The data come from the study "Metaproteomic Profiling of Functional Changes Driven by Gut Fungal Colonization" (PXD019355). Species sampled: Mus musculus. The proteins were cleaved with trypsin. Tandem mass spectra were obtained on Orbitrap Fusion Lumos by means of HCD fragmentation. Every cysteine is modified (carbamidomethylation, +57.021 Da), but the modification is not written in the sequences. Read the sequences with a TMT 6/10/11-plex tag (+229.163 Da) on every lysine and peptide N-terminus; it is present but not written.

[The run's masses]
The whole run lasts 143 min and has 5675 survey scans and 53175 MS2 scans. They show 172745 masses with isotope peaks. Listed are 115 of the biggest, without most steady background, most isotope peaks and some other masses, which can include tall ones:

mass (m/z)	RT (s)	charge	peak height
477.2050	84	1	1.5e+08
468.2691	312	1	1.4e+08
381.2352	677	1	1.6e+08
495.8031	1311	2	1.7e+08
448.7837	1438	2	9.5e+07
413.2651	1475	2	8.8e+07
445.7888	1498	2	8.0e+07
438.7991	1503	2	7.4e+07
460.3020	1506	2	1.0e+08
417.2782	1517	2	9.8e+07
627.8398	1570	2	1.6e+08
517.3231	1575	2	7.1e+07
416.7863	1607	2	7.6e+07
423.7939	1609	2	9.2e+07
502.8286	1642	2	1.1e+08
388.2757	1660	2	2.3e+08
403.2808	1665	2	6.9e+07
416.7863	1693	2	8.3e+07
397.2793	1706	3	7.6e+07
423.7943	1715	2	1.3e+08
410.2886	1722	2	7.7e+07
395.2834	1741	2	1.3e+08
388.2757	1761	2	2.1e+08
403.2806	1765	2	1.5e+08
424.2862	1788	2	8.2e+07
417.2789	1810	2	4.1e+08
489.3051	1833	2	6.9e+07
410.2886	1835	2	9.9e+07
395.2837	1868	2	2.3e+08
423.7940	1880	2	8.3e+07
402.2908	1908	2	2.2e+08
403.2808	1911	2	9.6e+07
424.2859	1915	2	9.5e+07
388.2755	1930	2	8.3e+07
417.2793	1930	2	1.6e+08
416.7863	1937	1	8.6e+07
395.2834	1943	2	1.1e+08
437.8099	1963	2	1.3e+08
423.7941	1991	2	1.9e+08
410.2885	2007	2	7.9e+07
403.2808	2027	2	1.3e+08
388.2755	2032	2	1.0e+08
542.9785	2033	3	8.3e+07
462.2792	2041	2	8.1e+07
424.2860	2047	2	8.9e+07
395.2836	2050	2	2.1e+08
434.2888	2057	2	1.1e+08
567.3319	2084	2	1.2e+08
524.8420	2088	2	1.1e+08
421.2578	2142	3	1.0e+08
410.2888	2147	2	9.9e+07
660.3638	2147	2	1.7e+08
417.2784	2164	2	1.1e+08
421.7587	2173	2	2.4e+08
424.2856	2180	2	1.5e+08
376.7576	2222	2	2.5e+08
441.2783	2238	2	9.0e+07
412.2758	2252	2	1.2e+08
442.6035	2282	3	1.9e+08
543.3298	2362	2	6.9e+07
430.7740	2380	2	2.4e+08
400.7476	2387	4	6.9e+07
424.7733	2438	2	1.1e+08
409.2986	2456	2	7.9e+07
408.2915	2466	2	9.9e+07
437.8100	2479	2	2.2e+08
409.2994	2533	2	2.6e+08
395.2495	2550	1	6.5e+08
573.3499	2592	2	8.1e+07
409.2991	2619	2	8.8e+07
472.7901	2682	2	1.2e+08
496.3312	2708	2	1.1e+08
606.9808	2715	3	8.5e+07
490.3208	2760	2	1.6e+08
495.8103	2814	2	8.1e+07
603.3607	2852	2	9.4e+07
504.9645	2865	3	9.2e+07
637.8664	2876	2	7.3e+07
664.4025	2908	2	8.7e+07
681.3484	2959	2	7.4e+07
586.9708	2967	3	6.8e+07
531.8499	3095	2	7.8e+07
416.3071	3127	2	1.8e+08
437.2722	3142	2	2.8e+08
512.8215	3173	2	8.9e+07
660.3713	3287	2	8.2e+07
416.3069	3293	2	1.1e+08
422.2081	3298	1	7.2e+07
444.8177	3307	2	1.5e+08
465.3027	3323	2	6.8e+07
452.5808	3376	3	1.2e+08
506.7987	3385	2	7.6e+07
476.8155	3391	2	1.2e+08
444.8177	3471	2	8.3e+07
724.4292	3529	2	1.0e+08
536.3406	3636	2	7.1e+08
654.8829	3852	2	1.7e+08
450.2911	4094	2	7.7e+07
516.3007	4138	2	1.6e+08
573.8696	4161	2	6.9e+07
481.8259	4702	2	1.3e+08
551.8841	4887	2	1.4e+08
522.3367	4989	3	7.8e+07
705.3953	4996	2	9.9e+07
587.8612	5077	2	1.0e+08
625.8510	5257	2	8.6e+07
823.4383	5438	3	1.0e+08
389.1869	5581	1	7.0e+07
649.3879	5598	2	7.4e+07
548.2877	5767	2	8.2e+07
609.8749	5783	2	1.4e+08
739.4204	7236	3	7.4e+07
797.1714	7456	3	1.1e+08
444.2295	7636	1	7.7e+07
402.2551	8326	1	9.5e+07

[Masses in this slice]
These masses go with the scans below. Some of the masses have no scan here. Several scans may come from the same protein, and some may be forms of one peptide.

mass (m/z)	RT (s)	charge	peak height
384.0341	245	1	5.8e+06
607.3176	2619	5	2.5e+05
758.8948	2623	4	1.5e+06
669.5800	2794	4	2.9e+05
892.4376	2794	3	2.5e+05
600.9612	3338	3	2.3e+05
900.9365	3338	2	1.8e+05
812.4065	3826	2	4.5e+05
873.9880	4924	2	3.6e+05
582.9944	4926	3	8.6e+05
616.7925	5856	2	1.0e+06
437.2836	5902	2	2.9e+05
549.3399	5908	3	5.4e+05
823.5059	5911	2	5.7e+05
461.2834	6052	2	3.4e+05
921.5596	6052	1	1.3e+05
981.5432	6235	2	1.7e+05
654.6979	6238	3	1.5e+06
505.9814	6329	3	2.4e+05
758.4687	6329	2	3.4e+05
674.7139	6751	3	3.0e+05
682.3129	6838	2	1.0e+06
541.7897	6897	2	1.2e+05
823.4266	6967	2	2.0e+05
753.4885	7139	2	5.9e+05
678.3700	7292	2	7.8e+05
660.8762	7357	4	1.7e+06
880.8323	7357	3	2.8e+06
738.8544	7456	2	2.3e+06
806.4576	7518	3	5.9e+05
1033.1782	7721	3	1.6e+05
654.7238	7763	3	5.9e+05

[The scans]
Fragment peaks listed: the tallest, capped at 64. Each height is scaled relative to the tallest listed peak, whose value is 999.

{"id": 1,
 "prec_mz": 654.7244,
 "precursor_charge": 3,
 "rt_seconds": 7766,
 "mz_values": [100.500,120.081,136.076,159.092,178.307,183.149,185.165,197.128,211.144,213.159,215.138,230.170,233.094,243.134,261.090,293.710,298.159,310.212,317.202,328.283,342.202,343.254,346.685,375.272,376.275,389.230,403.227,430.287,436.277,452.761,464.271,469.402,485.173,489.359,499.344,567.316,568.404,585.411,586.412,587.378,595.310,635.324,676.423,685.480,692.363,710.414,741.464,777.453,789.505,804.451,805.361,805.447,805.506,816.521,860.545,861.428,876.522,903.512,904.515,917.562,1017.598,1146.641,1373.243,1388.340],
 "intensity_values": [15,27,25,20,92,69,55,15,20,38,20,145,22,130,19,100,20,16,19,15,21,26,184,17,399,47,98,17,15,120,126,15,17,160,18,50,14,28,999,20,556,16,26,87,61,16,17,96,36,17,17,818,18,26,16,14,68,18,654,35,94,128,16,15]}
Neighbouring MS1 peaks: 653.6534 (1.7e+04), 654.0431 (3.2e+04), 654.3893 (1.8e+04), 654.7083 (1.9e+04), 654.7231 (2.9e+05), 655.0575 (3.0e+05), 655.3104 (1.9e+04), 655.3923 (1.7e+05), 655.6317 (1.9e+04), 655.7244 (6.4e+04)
Peptide call: SFMPIVLEMVPLK, 0.99
From: Cytochrome c oxidase subunit 2 (Mtco2, P00405)
Explained peaks: 586.412 is y3 | 805.447 is b5 | 904.515 is b6 | 595.310 is b3 | 376.275 is y1 | 489.359 is y2 | 230.170 is cleaved tag | 243.134 is int(LE) | 1146.641 is b8 | 464.271 is b2 | 293.710 is y3^2 | 777.453 is a5 | 1017.598 is b7 | 685.480 is y4 | 183.149 is int(PI-CO) | 876.522 is a6 | 692.363 is b4 | 185.165 is int(IV-CO) | 567.316 is a3 | 213.159 is int(IV) | 120.081 is immonium F | 816.521 is y5 | 233.094 is int(EM-CO) | 342.202 is int(VLE) | 215.138 is int(LE-CO) | 211.144 is int(PI) | 261.090 is int(EM) | 317.202 is b1 | 310.212 is int(PIV) | 436.277 is a2 | 197.128 is int(VP) | 568.404 is y3-H2O

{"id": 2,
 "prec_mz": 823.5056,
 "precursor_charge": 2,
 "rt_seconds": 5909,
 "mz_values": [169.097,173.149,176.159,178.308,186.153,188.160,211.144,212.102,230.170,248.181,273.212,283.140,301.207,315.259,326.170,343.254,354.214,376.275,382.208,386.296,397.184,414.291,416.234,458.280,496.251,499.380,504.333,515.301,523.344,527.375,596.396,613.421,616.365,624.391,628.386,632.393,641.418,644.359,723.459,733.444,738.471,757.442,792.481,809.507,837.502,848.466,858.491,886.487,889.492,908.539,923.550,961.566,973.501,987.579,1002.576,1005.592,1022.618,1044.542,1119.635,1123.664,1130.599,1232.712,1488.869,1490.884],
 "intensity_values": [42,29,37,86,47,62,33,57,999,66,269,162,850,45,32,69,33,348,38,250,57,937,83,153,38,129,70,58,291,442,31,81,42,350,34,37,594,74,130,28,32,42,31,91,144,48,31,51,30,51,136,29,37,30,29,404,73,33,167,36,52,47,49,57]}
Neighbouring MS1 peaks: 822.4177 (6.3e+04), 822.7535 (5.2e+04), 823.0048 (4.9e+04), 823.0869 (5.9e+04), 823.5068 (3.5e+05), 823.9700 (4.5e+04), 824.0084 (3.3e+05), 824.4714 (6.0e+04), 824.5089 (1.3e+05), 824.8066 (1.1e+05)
Peptide call: ALINPANVTFK, 0.99
From: Acyl-protein thioesterase 1 (Lypla1, P97823)
Explained peaks: 230.170 is cleaved tag | 414.291 is b2 | 301.207 is b1 | 641.418 is b4 | 527.375 is b3 | 1005.592 is y7 | 624.391 is y3 | 376.275 is y1 | 523.344 is y2 | 273.212 is a1 | 386.296 is a2 | 1119.635 is y8 | 283.140 is int(NPA) | 837.502 is y5 | 923.550 is b7 | 723.459 is y4 | 499.380 is a3 | 809.507 is b6 | 613.421 is a4 | 1022.618 is b8 | 212.102 is int(NP) | 397.184 is int(NPAN) | 908.539 is y6 | 1232.712 is y9 | 169.097 is int(PA) | 382.208 is int(PANV) | 1123.664 is b9 | 738.471 is b5 | 792.481 is b6-NH3 | 987.579 is y7-H2O

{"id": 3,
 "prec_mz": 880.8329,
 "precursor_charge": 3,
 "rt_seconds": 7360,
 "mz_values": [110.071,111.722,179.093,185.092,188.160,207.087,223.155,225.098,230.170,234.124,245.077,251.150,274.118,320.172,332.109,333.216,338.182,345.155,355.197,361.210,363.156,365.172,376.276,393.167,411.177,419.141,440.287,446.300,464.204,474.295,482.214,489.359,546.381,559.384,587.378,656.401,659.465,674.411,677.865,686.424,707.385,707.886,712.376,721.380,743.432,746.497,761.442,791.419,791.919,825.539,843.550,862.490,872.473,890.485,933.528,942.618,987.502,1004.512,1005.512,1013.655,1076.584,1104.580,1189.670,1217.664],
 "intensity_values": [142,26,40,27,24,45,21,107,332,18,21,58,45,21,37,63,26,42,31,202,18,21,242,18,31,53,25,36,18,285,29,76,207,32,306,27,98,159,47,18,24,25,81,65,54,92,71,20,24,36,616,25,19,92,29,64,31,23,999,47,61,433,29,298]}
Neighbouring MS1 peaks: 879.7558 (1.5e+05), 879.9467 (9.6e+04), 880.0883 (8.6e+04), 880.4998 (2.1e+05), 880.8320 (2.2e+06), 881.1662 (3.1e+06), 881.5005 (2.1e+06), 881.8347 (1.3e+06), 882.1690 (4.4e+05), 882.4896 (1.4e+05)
Peptide call: MLISSEDVLHSWAVPSLGLK, 0.99
From: Cytochrome c oxidase subunit 2 (Mtco2, P00405)
Explained peaks: 1005.512 is b7 | 843.550 is y6 | 1104.580 is b8 | 230.170 is cleaved tag | 587.378 is b3 | 1217.664 is b9 | 474.295 is b2 | 376.276 is y1 | 546.381 is y3 | 361.210 is b1 | 674.411 is b4 | 110.071 is immonium H | 225.098 is int(HS) | 659.465 is y4 | 890.485 is b6 | 746.497 is y5 | 712.376 is b11-H2O^2 | 489.359 is y2 | 761.442 is b5 | 721.380 is b11^2 | 942.618 is y7 | 333.216 is a1 | 1076.584 is a8 | 251.150 is int(LH) | 743.432 is b5-H2O | 419.141 is int(SSED) | 677.865 is b10^2 | 1013.655 is y8 | 207.087 is int(HS-H2O) | 274.118 is int(SW) | 345.155 is int(SWA) | 332.109 is int(SED) | 825.539 is y6-H2O | 446.300 is a2 | 559.384 is a3 | 411.177 is int(HSW) | 355.197 is int(AVPS) | 987.502 is b7-H2O | 1189.670 is a9 | 482.214 is int(HSWA) | 185.092 is int(PS) | 656.401 is b4-H2O | 338.182 is int(LHS) | 862.490 is a6 | 320.172 is int(LHS-H2O) | 223.155 is int(LH-CO) | 245.077 is int(ED) | 872.473 is b6-H2O | 393.167 is int(HSW-H2O)

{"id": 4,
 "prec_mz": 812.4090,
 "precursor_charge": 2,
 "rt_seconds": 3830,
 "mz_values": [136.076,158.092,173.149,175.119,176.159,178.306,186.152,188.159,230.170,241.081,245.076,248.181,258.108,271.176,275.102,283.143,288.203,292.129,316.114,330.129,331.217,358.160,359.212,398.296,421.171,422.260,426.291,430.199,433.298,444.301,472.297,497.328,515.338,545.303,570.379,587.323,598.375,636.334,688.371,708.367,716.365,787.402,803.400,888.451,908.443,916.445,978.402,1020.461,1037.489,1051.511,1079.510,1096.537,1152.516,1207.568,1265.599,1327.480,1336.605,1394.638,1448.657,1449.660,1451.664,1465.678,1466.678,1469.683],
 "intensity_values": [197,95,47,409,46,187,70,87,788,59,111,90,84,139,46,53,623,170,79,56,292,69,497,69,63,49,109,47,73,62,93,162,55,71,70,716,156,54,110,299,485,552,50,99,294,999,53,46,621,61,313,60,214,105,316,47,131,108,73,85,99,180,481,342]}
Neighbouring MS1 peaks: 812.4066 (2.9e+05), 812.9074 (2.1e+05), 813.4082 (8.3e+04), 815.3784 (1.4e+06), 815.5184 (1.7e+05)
Peptide call: ELDEAEYQEIR, 0.99
From: Proteasome activator complex subunit 1 (Psme1, P97371)
Explained peaks: 916.445 is b6 | 230.170 is cleaved tag | 587.323 is b3 | 288.203 is y2 | 1037.489 is y8 | 787.402 is b5 | 359.212 is b1 | 716.365 is b4 | 175.119 is y1 | 1265.599 is y10 | 1079.510 is b7 | 708.367 is y5 | 908.443 is y7 | 331.217 is a1 | 1152.516 is y9 | 136.076 is immonium Y | 292.129 is int(YQ) | 271.176 is y2-NH3 | 1336.605 is b9 | 245.076 is int(DE) | 688.371 is a4 | 1207.568 is b8 | 888.451 is a6 | 158.092 is y1-NH3 | 472.297 is b2 | 258.108 is int(QE) | 316.114 is int(DEA) | 545.303 is y4 | 358.160 is int(LDE) | 421.171 is int(EYQ) | 444.301 is a2 | 1051.511 is a7 | 330.129 is int(EAE) | 803.400 is prec-H2O^2 | 1020.461 is y8-NH3

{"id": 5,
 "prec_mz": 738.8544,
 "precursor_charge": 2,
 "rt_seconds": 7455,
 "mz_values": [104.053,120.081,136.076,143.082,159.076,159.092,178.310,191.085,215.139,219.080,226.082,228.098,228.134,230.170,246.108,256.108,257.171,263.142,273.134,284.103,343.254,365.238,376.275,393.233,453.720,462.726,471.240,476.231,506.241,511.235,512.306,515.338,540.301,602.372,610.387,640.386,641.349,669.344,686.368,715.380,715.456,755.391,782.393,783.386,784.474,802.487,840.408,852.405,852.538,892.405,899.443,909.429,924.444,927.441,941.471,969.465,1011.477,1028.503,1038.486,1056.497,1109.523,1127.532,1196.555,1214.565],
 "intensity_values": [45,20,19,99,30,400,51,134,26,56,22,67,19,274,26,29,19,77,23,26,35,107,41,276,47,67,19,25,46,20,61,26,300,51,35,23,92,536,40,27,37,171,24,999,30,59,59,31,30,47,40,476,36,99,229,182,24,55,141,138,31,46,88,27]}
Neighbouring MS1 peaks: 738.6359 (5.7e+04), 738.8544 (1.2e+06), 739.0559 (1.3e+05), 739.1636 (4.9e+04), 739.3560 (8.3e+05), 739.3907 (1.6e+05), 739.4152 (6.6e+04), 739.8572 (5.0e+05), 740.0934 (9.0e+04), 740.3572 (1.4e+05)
Peptide call: YFENWSASMI, 0.99
From: Cytochrome c oxidase subunit 2 (Mtco2, P00405)
Explained peaks: 783.386 is b4 | 669.344 is b3 | 159.092 is immonium W | 540.301 is b2 | 393.233 is b1 | 230.170 is cleaved tag | 941.471 is a5 | 969.465 is b5 | 755.391 is a4 | 1038.486 is b6-H2O | 1056.497 is b6 | 191.085 is int(SM-CO) | 365.238 is a1 | 641.349 is a3 | 1196.555 is b8-H2O | 263.142 is y2 | 228.098 is int(SAS-H2O) | 512.306 is a2 | 219.080 is int(SM) | 1028.503 is a6 | 1127.532 is b7 | 104.053 is immonium M | 1109.523 is b7-H2O | 159.076 is int(SA) | 1214.565 is b8 | 246.108 is int(SAS) | 120.081 is immonium F | 136.076 is immonium Y

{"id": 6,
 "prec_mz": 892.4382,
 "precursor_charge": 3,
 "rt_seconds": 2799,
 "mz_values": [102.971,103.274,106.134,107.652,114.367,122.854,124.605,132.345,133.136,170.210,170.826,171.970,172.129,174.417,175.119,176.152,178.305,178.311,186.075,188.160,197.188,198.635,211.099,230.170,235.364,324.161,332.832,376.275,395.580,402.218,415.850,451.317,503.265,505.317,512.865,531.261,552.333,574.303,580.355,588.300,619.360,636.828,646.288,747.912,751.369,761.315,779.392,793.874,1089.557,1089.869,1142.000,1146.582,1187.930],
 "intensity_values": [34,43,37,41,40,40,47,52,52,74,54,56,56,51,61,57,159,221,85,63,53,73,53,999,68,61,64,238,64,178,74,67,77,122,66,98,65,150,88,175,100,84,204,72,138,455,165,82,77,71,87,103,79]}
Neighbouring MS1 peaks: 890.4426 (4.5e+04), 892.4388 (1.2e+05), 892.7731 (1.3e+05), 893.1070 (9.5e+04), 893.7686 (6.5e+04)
Peptide call: GDEDDKGPPCGPVNCNEK, 0.99
From: Proteasome activator complex subunit 1 (Psme1, P97371)
Explained peaks: 230.170 is cleaved tag | 761.315 is b5 | 376.275 is y1 | 646.288 is b4 | 402.218 is b2 | 588.300 is b7^2 | 779.392 is y4 | 505.317 is y2 | 1146.582 is y8 | 619.360 is y3 | 531.261 is b3 | 1142.000 is b17-NH3^2 | 636.828 is b8^2 | 793.874 is b11^2 | 503.265 is a3 | 1089.557 is y7

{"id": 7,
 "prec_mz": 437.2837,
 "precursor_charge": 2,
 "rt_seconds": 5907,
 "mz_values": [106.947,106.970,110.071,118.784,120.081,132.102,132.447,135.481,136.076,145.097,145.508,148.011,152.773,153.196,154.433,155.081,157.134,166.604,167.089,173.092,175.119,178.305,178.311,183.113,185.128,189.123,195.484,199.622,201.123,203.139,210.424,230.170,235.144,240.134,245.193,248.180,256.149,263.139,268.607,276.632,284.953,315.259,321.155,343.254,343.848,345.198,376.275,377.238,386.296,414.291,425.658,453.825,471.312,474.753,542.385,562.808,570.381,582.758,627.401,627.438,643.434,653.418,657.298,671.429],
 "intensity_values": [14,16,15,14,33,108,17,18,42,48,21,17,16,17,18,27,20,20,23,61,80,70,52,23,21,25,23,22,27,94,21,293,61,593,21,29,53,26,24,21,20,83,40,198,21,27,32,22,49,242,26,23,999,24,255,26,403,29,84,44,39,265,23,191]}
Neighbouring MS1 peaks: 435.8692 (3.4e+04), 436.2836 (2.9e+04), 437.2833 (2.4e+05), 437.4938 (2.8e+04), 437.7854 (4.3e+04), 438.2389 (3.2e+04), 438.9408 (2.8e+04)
Peptide call: LAGVTAL, 0.98
From: Acyl-protein thioesterase 1 (Lypla1, P97823)
Explained peaks: 471.312 is b3 | 570.381 is b4 | 230.170 is cleaved tag | 653.418 is b5-H2O | 542.385 is a4 | 414.291 is b2 | 343.254 is b1 | 671.429 is b5 | 132.102 is y1 | 203.139 is y2 | 315.259 is a1 | 173.092 is int(TA) | 386.296 is a2 | 145.097 is int(TA-CO) | 643.434 is a5 | 155.081 is int(TA-H2O) | 201.123 is int(VT) | 183.113 is int(VT-H2O) | 185.128 is y2-H2O

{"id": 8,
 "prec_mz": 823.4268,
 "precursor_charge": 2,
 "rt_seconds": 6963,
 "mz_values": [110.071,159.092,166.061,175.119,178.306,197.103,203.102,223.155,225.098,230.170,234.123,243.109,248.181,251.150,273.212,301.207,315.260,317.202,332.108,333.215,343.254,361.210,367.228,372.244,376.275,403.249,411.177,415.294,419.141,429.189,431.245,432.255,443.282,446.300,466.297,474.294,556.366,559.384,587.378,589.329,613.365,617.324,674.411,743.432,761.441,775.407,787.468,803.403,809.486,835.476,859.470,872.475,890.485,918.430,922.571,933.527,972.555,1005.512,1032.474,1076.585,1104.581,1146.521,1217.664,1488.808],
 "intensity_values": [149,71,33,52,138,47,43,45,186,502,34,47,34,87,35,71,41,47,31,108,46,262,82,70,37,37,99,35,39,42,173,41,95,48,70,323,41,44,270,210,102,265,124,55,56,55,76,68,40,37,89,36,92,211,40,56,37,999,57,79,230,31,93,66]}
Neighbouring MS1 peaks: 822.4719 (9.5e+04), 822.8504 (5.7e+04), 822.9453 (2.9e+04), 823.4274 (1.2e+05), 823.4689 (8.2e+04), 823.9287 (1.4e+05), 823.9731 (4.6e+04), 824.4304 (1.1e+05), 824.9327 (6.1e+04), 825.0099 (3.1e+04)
Against scan 3, the neutral mass is about 994.64 Da lighter. Recurring here: scan 3's b2, b3, b4, b5, b6, b7, b8 and b9.
Peptide call: MLISSEDVLHSW, 0.99
From: Cytochrome c oxidase subunit 2 (Mtco2, P00405)
Explained peaks: 1005.512 is b7 | 230.170 is cleaved tag | 474.294 is b2 | 587.378 is b3 | 361.210 is b1 | 1104.581 is b8 | 225.098 is int(HS) | 110.071 is immonium H | 674.411 is b4 | 333.215 is a1 | 411.177 is y3-H2O | 1217.664 is b9 | 890.485 is b6 | 251.150 is int(LH) | 1076.585 is a8 | 159.092 is immonium W | 761.441 is b5 | 743.432 is b5-H2O | 446.300 is a2 | 197.103 is int(HS-CO) | 223.155 is int(LH-CO) | 559.384 is a3 | 429.189 is y3 | 419.141 is int(SSED) | 872.475 is b6-H2O | 332.108 is int(SED)

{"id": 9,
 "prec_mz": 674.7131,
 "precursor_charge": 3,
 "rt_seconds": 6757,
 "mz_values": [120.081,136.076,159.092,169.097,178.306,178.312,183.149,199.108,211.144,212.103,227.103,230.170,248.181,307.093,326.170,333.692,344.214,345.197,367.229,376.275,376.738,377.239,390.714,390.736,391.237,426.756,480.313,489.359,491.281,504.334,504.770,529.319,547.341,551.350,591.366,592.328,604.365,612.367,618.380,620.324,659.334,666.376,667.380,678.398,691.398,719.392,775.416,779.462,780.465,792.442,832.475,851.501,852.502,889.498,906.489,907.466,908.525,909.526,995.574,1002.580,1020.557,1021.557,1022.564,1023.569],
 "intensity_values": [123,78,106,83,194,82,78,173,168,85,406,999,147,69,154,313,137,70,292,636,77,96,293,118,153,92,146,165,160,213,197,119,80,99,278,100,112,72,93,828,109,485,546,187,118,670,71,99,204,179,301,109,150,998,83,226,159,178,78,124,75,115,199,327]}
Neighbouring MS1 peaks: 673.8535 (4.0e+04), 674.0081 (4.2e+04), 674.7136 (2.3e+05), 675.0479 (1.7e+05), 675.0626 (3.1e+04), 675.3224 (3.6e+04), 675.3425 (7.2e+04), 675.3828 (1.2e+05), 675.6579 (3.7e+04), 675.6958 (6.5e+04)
Peptide call: NFEVLGILDNSSQK, 0.99
From: Clarin-3 (Clrn3, Q8BHH8)
Explained peaks: 230.170 is cleaved tag | 889.498 is b6 | 620.324 is b3 | 719.392 is b4 | 376.275 is y1 | 832.475 is b5 | 591.366 is y3 | 907.466 is y6 | 504.334 is y2 | 678.398 is y4 | 792.442 is y5 | 491.281 is b2 | 344.214 is b1 | 1002.580 is b7 | 120.081 is immonium F | 691.398 is a4 | 592.328 is a3 | 1020.557 is y7 | 775.416 is y5-NH3

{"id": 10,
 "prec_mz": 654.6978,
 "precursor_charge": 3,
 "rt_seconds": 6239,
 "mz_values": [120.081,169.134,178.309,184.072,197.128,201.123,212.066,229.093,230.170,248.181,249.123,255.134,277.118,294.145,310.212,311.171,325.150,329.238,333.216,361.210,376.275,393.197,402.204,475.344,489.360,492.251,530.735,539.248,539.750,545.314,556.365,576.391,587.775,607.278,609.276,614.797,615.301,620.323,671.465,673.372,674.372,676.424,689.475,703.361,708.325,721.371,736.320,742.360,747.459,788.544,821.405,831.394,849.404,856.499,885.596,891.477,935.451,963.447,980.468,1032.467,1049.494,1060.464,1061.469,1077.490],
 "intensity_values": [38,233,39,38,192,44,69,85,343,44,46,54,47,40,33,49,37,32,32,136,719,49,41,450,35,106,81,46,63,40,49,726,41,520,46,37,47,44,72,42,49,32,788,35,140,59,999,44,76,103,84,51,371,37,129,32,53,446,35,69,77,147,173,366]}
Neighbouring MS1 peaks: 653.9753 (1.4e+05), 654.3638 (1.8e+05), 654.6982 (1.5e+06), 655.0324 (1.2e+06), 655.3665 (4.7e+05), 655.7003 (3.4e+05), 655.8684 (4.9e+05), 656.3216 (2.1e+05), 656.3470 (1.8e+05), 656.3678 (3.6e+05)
Peptide call: MMDEINNPVLTVK, 0.99
From: Cytochrome c oxidase subunit 2 (Mtco2, P00405)
Explained peaks: 736.320 is b4 | 689.475 is y4 | 576.391 is y3 | 376.275 is y1 | 607.278 is b3 | 475.344 is y2 | 963.447 is b6 | 849.404 is b5 | 1077.490 is b7 | 230.170 is cleaved tag | 169.134 is int(PV-CO) | 197.128 is int(PV) | 1061.469 is b7-NH3+i | 1060.464 is b7-NH3 | 708.325 is a4 | 361.210 is b1 | 885.596 is y6 | 492.251 is b2 | 788.544 is y5 | 229.093 is int(NN) | 821.405 is a5 | 1049.494 is a7 | 671.465 is y4-H2O | 935.451 is a6 | 831.394 is b5-H2O | 311.171 is int(NPV) | 201.123 is int(TV) | 310.212 is int(PVL) | 333.216 is a1

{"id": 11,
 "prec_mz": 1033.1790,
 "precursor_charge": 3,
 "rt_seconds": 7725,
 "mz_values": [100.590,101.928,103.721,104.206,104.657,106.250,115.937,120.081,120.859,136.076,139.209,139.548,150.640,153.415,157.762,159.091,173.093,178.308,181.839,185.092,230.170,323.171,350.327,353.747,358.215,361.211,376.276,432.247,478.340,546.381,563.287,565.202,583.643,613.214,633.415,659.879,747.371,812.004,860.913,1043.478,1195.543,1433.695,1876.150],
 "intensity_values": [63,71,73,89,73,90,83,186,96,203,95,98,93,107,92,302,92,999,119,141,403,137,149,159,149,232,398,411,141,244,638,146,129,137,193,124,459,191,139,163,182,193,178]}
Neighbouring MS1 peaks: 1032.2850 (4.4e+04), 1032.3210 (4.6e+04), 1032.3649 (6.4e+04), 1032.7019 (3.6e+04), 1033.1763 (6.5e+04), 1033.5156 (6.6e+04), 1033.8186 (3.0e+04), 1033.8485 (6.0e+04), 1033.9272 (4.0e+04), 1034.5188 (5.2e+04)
Peptide call: MAMPSWFDIVGLSPDSQEDESGIK, 0.90
From: Acyl-protein thioesterase 1 (Lypla1, P97823)
Explained peaks: 563.287 is b3 | 747.371 is b5 | 432.247 is b2 | 230.170 is cleaved tag | 376.276 is y1 | 159.091 is immonium W | 546.381 is y3 | 361.211 is b1 | 1433.695 is y11 | 633.415 is y4 | 120.081 is immonium F | 1195.543 is b8 | 185.092 is int(PS)

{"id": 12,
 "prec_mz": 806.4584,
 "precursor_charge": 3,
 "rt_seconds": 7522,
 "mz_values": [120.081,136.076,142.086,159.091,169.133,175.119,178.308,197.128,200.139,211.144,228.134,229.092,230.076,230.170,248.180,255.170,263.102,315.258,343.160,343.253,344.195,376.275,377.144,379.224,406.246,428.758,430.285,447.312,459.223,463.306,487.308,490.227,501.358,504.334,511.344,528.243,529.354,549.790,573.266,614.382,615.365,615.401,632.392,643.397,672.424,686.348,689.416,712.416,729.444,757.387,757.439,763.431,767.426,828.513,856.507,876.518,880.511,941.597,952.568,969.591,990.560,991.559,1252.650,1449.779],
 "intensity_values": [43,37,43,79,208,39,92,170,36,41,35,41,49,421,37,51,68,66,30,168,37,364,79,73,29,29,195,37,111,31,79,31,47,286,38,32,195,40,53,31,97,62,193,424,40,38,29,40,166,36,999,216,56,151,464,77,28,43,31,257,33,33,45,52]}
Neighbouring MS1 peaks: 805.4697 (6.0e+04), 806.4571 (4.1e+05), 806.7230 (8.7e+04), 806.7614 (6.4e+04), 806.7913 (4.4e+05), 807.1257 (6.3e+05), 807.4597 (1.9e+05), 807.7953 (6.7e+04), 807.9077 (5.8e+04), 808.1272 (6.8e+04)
Peptide call: ISVNNVLPVFDNLMQQK, 0.99
From: Cathepsin D (Ctsd, P18242)
Explained peaks: 757.439 is b5 | 856.507 is b6 | 643.397 is b4 | 230.170 is cleaved tag | 376.275 is y1 | 504.334 is y2 | 969.591 is b7 | 763.431 is y4 | 169.133 is int(PV-CO) | 529.354 is b3 | 430.285 is b2 | 632.392 is y3 | 197.128 is int(PV) | 343.253 is b1 | 729.444 is a5 | 828.513 is a6 | 459.223 is int(PVFD) | 615.365 is y3-NH3 | 487.308 is y2-NH3 | 377.144 is int(FDN) | 876.518 is y5 | 263.102 is int(FD) | 315.258 is a1 | 615.401 is a4 | 573.266 is int(PVFDN) | 230.076 is int(DN) | 501.358 is a3 | 1252.650 is y8 | 120.081 is immonium F | 941.597 is a7 | 211.144 is int(LP) | 229.092 is int(NN) | 686.348 is int(PVFDNL) | 511.344 is b3-H2O | 344.195 is int(PVF) | 200.139 is int(NL-CO) | 228.134 is int(NL) | 991.559 is y6+i | 990.560 is y6 | 490.227 is int(FDNL) | 952.568 is b7-NH3 | 614.382 is y3-H2O | 343.160 is int(DNL)

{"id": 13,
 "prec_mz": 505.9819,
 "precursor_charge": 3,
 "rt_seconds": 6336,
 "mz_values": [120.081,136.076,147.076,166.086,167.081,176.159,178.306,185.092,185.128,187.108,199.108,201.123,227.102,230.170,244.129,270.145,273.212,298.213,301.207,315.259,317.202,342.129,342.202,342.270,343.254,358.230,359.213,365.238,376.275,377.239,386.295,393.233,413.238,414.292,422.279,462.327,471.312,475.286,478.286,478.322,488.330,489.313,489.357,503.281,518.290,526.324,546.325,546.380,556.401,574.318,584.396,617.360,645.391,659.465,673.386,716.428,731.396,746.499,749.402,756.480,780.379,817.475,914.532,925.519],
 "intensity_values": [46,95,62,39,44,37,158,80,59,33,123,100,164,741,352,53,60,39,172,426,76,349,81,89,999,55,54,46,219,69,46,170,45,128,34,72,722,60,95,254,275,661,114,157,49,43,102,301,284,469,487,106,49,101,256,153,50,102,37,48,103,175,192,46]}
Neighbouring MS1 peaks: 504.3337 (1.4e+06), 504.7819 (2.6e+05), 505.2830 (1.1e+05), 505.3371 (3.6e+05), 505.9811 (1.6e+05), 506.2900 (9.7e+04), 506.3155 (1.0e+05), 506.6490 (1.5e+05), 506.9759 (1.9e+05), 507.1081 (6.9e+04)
Compared with scan 3, this peptide measures about 1124.55 Da lighter. Shared peaks include that scan's y1, y2, y3, y4 and y5.
Peptide call: SWAVPSLGLK, 0.99
From: Cytochrome c oxidase subunit 2 (Mtco2, P00405)
Explained peaks: 230.170 is cleaved tag | 574.318 is b3 | 546.380 is y3 | 673.386 is b4 | 376.275 is y1 | 503.281 is b2 | 489.357 is y2 | 746.499 is y5 | 546.325 is a3 | 659.465 is y4 | 317.202 is b1 | 475.286 is a2 | 645.391 is a4 | 365.238 is y5-NH3^2 | 422.279 is y6^2

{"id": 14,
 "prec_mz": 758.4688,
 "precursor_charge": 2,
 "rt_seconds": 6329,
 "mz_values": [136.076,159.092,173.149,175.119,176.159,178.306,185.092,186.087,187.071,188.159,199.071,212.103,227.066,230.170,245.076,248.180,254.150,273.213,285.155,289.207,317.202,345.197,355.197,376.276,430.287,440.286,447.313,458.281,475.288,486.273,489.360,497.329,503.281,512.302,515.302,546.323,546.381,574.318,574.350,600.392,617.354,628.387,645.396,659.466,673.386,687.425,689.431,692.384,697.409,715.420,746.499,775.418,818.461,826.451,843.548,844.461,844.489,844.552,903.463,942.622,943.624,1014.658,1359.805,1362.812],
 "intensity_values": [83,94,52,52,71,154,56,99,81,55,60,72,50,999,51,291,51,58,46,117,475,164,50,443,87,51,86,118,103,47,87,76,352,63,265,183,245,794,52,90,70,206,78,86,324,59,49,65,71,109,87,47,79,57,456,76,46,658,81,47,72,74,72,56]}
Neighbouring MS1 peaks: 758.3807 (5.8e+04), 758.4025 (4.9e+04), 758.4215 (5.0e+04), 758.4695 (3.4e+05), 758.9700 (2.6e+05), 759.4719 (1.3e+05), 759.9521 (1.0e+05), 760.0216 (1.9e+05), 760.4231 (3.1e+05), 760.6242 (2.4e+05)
Same neutral mass as scan 13, at another charge and at about the same time. The peaks in common include that scan's b2, b3, b4, y1, y2, y3, y4 and y5.
Peptide call: SWAVPSLGLK, 0.99
From: Cytochrome c oxidase subunit 2 (Mtco2, P00405)
Explained peaks: 230.170 is cleaved tag | 574.318 is b3 | 317.202 is b1 | 843.548 is y6 | 376.276 is y1 | 503.281 is b2 | 673.386 is b4 | 546.381 is y3 | 546.323 is a3 | 289.207 is a1 | 475.288 is a2 | 159.092 is immonium W | 489.360 is y2 | 746.499 is y5 | 659.466 is y4 | 645.396 is a4 | 185.092 is int(PS) | 355.197 is int(AVPS) | 942.622 is y7

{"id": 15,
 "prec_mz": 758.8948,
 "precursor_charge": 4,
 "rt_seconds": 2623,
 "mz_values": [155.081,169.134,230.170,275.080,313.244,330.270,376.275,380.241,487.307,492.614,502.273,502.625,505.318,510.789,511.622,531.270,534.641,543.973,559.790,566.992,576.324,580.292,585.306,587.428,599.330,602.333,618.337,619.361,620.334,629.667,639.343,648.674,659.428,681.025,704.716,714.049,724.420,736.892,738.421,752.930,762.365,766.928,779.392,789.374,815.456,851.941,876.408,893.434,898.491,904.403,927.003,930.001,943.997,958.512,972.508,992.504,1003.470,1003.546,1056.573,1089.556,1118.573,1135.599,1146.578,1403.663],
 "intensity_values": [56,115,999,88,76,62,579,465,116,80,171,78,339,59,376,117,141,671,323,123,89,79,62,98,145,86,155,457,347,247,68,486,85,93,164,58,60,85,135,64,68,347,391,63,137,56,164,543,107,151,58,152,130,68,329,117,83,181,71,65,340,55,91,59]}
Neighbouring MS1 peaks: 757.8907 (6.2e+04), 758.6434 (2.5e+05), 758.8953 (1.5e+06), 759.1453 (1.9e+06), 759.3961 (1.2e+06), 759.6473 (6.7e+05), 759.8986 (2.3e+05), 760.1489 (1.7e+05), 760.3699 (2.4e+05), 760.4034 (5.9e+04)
Against scan 6, the neutral mass is about 357.26 Da heavier. The peaks in common include scan 6's y1, y2, y3, y4, y7 and y8. Moved by the same mass, divided by the ion's charge: that scan's b4 to 1003.546 (b5 here), b5 to 1118.573 (b6 here), b7^2 to 766.928 (b8^2 here), b8^2 to 815.456 (b9^2 here), b11^2 to 972.508 (b12^2 here).
Peptide call: KGDEDDKGPPCGPVNCNEK, 0.99
From: Proteasome activator complex subunit 1 (Psme1, P97371)
Explained peaks: 230.170 is cleaved tag | 543.973 is b9^3 | 376.275 is y1 | 893.434 is y5 | 648.674 is b12^3 | 380.241 is b3^2 | 619.361 is y3 | 779.392 is y4 | 511.622 is b8^3 | 766.928 is b8^2 | 1118.573 is b6 | 505.318 is y2 | 972.508 is b12^2 | 559.790 is b6^2 | 629.667 is b11^3 | 1003.546 is b5 | 502.273 is b5^2 | 876.408 is y5-NH3 | 815.456 is b9^2 | 738.421 is b7^2 | 943.997 is b11^2 | 992.504 is y6 | 487.307 is y2-H2O | 587.428 is b1 | 681.025 is b13^3 | 1146.578 is y8 | 576.324 is b10^3 | 275.080 is int(NC) | 602.333 is y3-NH3 | 492.614 is b7^3 | 762.365 is y4-NH3 | 1089.556 is y7 | 1403.663 is y10 | 714.049 is b14^3 | 155.081 is int(GP)

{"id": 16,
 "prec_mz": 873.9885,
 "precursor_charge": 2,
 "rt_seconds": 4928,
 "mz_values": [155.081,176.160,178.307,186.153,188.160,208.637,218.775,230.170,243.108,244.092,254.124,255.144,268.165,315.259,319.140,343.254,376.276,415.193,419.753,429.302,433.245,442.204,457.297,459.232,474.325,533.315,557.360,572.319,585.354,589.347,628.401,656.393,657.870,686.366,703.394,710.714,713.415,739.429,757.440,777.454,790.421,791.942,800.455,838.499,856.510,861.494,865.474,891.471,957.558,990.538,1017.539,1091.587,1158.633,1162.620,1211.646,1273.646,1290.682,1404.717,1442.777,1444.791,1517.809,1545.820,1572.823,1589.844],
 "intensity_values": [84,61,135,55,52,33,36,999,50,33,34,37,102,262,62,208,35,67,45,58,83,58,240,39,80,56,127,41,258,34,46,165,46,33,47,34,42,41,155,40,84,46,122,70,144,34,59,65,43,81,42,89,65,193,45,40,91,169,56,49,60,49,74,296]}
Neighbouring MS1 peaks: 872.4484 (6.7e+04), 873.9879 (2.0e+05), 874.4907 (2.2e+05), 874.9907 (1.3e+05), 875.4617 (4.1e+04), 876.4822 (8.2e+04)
Peptide call: LNQATVTSNRPGLF, 0.99
From: Cytochrome c oxidase subunit 2 (Mtco2, P00405)
Explained peaks: 230.170 is cleaved tag | 315.259 is a1 | 585.354 is b3 | 457.297 is b2 | 343.254 is b1 | 1162.620 is y11 | 1404.717 is y13 | 656.393 is b4 | 757.440 is b5 | 856.510 is b6 | 557.360 is a3 | 268.165 is int(PGL) | 1290.682 is y12 | 1091.587 is y10 | 790.421 is y7 | 155.081 is int(PG) | 433.245 is y4 | 990.538 is y9 | 838.499 is b6-H2O | 415.193 is int(NQAT) | 891.471 is y8 | 1158.633 is b9 | 865.474 is prec-NH3^2 | 429.302 is a2 | 243.108 is int(NQ) | 703.394 is y6 | 657.870 is b10^2 | 628.401 is a4 | 957.558 is b7 | 739.429 is b5-H2O | 572.319 is y5-NH3 | 1273.646 is y12-NH3 | 459.232 is int(TSNR) | 589.347 is y5 | 686.366 is y6-NH3

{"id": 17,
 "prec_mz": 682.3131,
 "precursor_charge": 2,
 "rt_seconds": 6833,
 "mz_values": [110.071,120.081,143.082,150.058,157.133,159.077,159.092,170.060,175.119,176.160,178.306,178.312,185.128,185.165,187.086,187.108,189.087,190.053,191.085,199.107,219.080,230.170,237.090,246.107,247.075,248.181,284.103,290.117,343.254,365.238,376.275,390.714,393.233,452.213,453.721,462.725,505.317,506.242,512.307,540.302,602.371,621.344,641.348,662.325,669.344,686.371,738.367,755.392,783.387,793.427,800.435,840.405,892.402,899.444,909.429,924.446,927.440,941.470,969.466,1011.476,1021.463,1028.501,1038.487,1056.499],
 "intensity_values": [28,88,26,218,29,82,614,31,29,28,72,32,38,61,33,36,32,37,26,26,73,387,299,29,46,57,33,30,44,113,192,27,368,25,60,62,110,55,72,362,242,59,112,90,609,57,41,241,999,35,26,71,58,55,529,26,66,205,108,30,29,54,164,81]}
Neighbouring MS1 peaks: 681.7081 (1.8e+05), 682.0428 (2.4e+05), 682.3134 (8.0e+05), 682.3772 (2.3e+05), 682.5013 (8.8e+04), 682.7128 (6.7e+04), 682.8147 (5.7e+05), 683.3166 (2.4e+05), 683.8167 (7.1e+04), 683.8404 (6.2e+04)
Against scan 5, this peptide measures about 113.08 Da lighter. Recurring here: scan 5's b1, b2, b3, b4, b5 and b6. Shifted by that mass: that scan's y2 to 150.058 (y1 here).
Peptide call: YFENWSASM, 0.99
From: Cytochrome c oxidase subunit 2 (Mtco2, P00405)
Explained peaks: 783.387 is b4 | 159.092 is immonium W | 669.344 is b3 | 230.170 is cleaved tag | 393.233 is b1 | 540.302 is b2 | 237.090 is y2 | 755.392 is a4 | 150.058 is y1 | 941.470 is a5 | 1038.487 is b6-H2O | 365.238 is a1 | 641.348 is a3 | 969.466 is b5 | 120.081 is immonium F | 159.077 is int(SA) | 1056.499 is b6 | 219.080 is y2-H2O | 512.307 is a2 | 1028.501 is a6 | 290.117 is y3-H2O | 246.107 is int(SAS)

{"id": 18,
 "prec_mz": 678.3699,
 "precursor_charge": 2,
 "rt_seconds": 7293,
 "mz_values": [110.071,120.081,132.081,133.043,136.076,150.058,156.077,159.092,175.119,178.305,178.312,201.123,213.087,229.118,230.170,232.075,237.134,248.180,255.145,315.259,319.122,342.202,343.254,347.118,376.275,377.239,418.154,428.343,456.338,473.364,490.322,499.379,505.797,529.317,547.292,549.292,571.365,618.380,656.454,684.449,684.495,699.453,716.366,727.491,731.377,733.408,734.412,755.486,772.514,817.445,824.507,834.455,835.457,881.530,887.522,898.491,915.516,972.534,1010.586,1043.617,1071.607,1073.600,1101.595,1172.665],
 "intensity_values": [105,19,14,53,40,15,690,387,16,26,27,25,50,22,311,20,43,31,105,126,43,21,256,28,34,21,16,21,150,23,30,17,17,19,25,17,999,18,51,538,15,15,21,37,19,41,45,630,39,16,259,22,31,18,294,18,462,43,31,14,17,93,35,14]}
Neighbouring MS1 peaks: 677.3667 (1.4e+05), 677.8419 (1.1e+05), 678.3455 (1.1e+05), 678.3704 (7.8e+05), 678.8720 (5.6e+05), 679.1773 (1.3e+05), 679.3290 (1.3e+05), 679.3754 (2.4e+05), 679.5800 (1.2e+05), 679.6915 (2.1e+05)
Peptide call: ILDIACWVH, 0.99
From: Cathepsin D (Ctsd, P18242)
Explained peaks: 571.365 is b3 | 156.077 is y1 | 755.486 is b5 | 684.449 is b4 | 915.516 is b6 | 159.092 is immonium W | 230.170 is cleaved tag | 887.522 is a6 | 343.254 is b1 | 456.338 is b2 | 315.259 is a1 | 110.071 is immonium H | 255.145 is y2 | 1073.600 is a7 | 133.043 is immonium C(cam) | 656.454 is a4 | 237.134 is y2-H2O | 319.122 is int(CW-CO) | 727.491 is a5 | 1101.595 is b7 | 347.118 is int(CW) | 201.123 is int(LD-CO) | 229.118 is int(LD) | 428.343 is a2 | 342.202 is int(LDI) | 232.075 is int(AC) | 418.154 is int(ACW)

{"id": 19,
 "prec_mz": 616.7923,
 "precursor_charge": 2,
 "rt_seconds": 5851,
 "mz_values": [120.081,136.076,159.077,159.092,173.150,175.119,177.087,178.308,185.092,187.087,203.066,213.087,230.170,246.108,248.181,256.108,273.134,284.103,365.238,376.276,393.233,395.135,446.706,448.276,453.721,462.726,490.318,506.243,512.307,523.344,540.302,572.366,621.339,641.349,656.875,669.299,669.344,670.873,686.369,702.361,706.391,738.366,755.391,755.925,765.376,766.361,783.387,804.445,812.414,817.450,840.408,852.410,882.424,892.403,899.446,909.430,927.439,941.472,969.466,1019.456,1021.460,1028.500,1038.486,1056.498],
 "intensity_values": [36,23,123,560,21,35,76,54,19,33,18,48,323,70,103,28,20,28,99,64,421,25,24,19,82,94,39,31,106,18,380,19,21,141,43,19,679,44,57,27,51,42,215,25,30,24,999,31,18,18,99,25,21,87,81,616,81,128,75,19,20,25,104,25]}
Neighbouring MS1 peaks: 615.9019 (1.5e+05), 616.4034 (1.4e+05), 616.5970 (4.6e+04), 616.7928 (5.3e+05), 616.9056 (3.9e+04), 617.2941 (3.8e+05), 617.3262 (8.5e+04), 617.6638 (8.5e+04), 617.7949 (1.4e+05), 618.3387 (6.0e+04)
Compared with scan 17, the neutral mass is about 131.04 Da lighter. The peaks in common include scan 17's b1, b2, b3, b4, b5 and b6.
Peptide call: YFENWSAS, 0.98
From: Cytochrome c oxidase subunit 2 (Mtco2, P00405)
Explained peaks: 783.387 is b4 | 669.344 is b3 | 159.092 is immonium W | 393.233 is b1 | 540.302 is b2 | 230.170 is cleaved tag | 755.391 is a4 | 641.349 is a3 | 941.472 is a5 | 159.077 is y2-H2O | 512.307 is a2 | 1038.486 is b6-H2O | 365.238 is a1 | 177.087 is y2 | 969.466 is b5 | 246.108 is y3-H2O | 120.081 is immonium F | 765.376 is b4-H2O | 1056.498 is b6 | 1028.500 is a6 | 766.361 is b4-NH3 | 136.076 is immonium Y

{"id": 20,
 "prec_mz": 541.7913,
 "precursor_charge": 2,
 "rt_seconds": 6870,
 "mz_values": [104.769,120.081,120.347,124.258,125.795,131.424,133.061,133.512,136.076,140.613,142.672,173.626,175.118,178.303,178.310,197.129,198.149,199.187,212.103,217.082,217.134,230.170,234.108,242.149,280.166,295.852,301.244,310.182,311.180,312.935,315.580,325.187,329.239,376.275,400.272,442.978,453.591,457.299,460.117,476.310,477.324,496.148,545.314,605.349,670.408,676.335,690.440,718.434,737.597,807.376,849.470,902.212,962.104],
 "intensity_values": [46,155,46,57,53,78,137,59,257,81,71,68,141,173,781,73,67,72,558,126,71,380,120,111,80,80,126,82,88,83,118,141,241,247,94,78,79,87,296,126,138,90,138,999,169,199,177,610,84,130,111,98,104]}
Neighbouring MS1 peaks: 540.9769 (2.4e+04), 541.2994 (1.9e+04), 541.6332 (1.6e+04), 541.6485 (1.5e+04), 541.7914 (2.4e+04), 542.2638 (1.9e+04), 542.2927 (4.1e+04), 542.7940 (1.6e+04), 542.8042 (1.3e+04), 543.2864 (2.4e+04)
Peptide call: VFELMTN, 0.98
From: Proteasome activator complex subunit 1 (Psme1, P97371)
Explained peaks: 605.349 is b3 | 718.434 is b4 | 230.170 is cleaved tag | 329.239 is b1 | 690.440 is a4 | 120.081 is immonium F | 133.061 is y1 | 301.244 is a1 | 476.310 is b2 | 217.082 is y2-NH3 | 234.108 is y2 | 849.470 is b5

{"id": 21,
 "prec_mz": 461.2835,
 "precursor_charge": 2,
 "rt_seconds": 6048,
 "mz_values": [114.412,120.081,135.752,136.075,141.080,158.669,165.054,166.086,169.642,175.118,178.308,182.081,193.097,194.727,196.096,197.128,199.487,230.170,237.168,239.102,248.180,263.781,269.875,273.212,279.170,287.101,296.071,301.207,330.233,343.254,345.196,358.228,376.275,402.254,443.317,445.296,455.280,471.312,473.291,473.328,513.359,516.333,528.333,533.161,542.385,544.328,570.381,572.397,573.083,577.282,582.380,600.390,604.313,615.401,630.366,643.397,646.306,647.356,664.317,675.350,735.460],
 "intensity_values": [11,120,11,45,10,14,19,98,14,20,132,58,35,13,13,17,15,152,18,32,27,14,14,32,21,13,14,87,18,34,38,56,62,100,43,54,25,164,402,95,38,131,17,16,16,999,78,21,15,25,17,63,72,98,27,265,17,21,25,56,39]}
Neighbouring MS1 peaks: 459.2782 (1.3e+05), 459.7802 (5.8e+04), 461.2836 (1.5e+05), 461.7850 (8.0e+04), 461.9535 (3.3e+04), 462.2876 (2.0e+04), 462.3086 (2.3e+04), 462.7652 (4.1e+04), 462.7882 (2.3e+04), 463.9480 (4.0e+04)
Peptide call: ATAAVIF, 0.98
From: Acyl-protein thioesterase 1 (Lypla1, P97823) (or a close relative)
Explained peaks: 544.328 is b4 | 473.291 is b3 | 643.397 is b5 | 230.170 is cleaved tag | 516.333 is a4 | 120.081 is immonium F | 402.254 is b2 | 166.086 is y1 | 615.401 is a5 | 301.207 is b1 | 445.296 is a3 | 273.212 is a1 | 455.280 is b3-H2O | 279.170 is y2

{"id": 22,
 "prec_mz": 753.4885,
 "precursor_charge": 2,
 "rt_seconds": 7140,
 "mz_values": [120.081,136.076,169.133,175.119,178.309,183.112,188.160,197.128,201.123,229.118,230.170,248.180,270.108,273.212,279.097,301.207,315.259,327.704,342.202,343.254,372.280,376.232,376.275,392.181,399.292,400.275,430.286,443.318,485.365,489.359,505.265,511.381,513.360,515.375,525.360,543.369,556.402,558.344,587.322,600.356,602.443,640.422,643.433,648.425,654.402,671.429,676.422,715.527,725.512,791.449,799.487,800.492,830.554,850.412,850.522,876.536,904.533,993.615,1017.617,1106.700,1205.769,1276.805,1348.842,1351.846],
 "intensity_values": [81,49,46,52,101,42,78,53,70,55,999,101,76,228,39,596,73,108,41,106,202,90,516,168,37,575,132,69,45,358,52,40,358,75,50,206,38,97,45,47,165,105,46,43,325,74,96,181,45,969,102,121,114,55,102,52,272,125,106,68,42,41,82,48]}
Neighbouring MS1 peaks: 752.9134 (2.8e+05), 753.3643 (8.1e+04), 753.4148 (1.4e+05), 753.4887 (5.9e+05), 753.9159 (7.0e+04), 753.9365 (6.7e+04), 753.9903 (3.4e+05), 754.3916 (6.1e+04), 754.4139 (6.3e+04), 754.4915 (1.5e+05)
Peptide call: AVLYDIILK, 0.99
From: Proteasome activator complex subunit 1 (Psme1, P97371)
Explained peaks: 230.170 is cleaved tag | 791.449 is b5 | 301.207 is b1 | 400.275 is b2 | 376.275 is y1 | 513.360 is b3 | 489.359 is y2 | 904.533 is b6 | 273.212 is a1 | 372.280 is a2 | 715.527 is y4 | 392.181 is int(LYD) | 602.443 is y3 | 993.615 is y6 | 830.554 is y5 | 1017.617 is b7 | 676.422 is b4 | 201.123 is int(DI-CO) | 1106.700 is y7 | 229.118 is int(DI) | 505.265 is int(LYDI) | 876.536 is a6 | 136.076 is immonium Y | 485.365 is a3 | 648.425 is a4 | 1205.769 is y8 | 342.202 is int(DII) | 279.097 is int(YD)

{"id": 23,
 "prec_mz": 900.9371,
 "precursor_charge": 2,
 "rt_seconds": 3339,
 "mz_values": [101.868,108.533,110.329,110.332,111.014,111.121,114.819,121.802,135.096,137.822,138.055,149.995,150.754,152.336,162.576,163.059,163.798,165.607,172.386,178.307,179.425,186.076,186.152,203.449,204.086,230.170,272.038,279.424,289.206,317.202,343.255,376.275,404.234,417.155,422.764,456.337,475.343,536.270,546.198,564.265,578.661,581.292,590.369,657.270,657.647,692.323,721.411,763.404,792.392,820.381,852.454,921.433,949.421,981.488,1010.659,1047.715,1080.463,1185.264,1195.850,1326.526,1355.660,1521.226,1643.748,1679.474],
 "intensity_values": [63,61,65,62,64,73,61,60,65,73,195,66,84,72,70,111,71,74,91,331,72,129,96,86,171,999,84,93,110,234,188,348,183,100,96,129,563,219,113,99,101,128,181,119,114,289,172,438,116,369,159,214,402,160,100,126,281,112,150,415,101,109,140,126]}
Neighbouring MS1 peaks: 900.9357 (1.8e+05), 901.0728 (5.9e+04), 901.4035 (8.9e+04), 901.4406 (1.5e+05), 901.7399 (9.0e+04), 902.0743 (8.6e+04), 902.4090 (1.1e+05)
Peptide call: SSCQQEMMDVK, 0.99
From: Acyl-protein thioesterase 1 (Lypla1, P97823)
Explained peaks: 230.170 is cleaved tag | 475.343 is y2 | 1326.526 is b9 | 949.421 is b6 | 820.381 is b5 | 376.275 is y1 | 692.323 is b4 | 1080.463 is b7 | 317.202 is b1 | 536.270 is a3 | 921.433 is a6 | 404.234 is b2 | 590.369 is y3 | 721.411 is y4 | 981.488 is y6 | 852.454 is y5 | 792.392 is a5 | 546.198 is int(CQQE) | 289.206 is a1 | 417.155 is int(CQQ) | 564.265 is b3

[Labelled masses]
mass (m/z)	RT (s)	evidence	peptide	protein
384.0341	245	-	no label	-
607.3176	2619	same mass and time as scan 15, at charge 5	KGDEDDKGPPCGPVNCNEK	Psme1
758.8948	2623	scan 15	KGDEDDKGPPCGPVNCNEK	Psme1
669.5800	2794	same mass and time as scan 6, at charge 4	GDEDDKGPPCGPVNCNEK	Psme1
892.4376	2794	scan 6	GDEDDKGPPCGPVNCNEK	Psme1
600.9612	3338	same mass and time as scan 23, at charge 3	SSCQQEMMDVK	Lypla1
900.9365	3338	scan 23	SSCQQEMMDVK	Lypla1
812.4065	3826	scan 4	ELDEAEYQEIR	Psme1
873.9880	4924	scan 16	LNQATVTSNRPGLF	Mtco2
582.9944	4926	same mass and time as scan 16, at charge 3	LNQATVTSNRPGLF	Mtco2
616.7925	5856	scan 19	YFENWSAS	Mtco2
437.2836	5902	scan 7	LAGVTAL	Lypla1
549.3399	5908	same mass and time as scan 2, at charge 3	ALINPANVTFK	Lypla1
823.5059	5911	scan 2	ALINPANVTFK	Lypla1
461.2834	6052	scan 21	ATAAVIF	Lypla1 (or a close relative)
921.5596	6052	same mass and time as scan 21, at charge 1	ATAAVIF	Lypla1 (or a close relative)
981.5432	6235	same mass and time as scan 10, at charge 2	MMDEINNPVLTVK	Mtco2
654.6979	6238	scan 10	MMDEINNPVLTVK	Mtco2
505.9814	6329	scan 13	SWAVPSLGLK	Mtco2
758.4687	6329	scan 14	SWAVPSLGLK	Mtco2
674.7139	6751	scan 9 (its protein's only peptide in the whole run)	NFEVLGILDNSSQK	Clrn3 (rests on one peptide)
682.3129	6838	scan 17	YFENWSASM	Mtco2
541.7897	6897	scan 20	VFELMTN	Psme1
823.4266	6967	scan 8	MLISSEDVLHSW	Mtco2
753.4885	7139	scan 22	AVLYDIILK	Psme1
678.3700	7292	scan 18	ILDIACWVH	Ctsd
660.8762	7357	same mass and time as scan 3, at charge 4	MLISSEDVLHSWAVPSLGLK	Mtco2
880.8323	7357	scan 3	MLISSEDVLHSWAVPSLGLK	Mtco2
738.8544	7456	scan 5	YFENWSASMI	Mtco2
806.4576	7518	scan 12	ISVNNVLPVFDNLMQQK	Ctsd
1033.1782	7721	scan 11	MAMPSWFDIVGLSPDSQEDESGIK	Lypla1
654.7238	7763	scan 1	SFMPIVLEMVPLK	Mtco2

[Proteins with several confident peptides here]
- Scans 1, 3, 5, 8, 10, 13, 14, 16, 17 and 19: 9 peptides of Cytochrome c oxidase subunit 2 (Mtco2, P00405). These scans cover residues 86-98, 152-171, 179-192 and 205-227 of its 227 residues.
- Scans 2, 7, 11, 21 and 23: 5 peptides of Acyl-protein thioesterase 1 (Lypla1, P97823). These scans cover residues 20-26, 67-90, 136-142, 191-201 and 209-219 of its 230 residues. 1 of the peptides could also come from a close relative.
- Scans 4, 6, 15, 20 and 22: 5 peptides of Proteasome activator complex subunit 1 (Psme1, P97371). These scans cover residues 91-109, 156-162, 203-213 and 224-232 of its 249 residues.
- Scans 12 and 18: 2 peptides of Cathepsin D (Ctsd, P18242). These scans cover residues 112-120 and 204-220 of its 410 residues.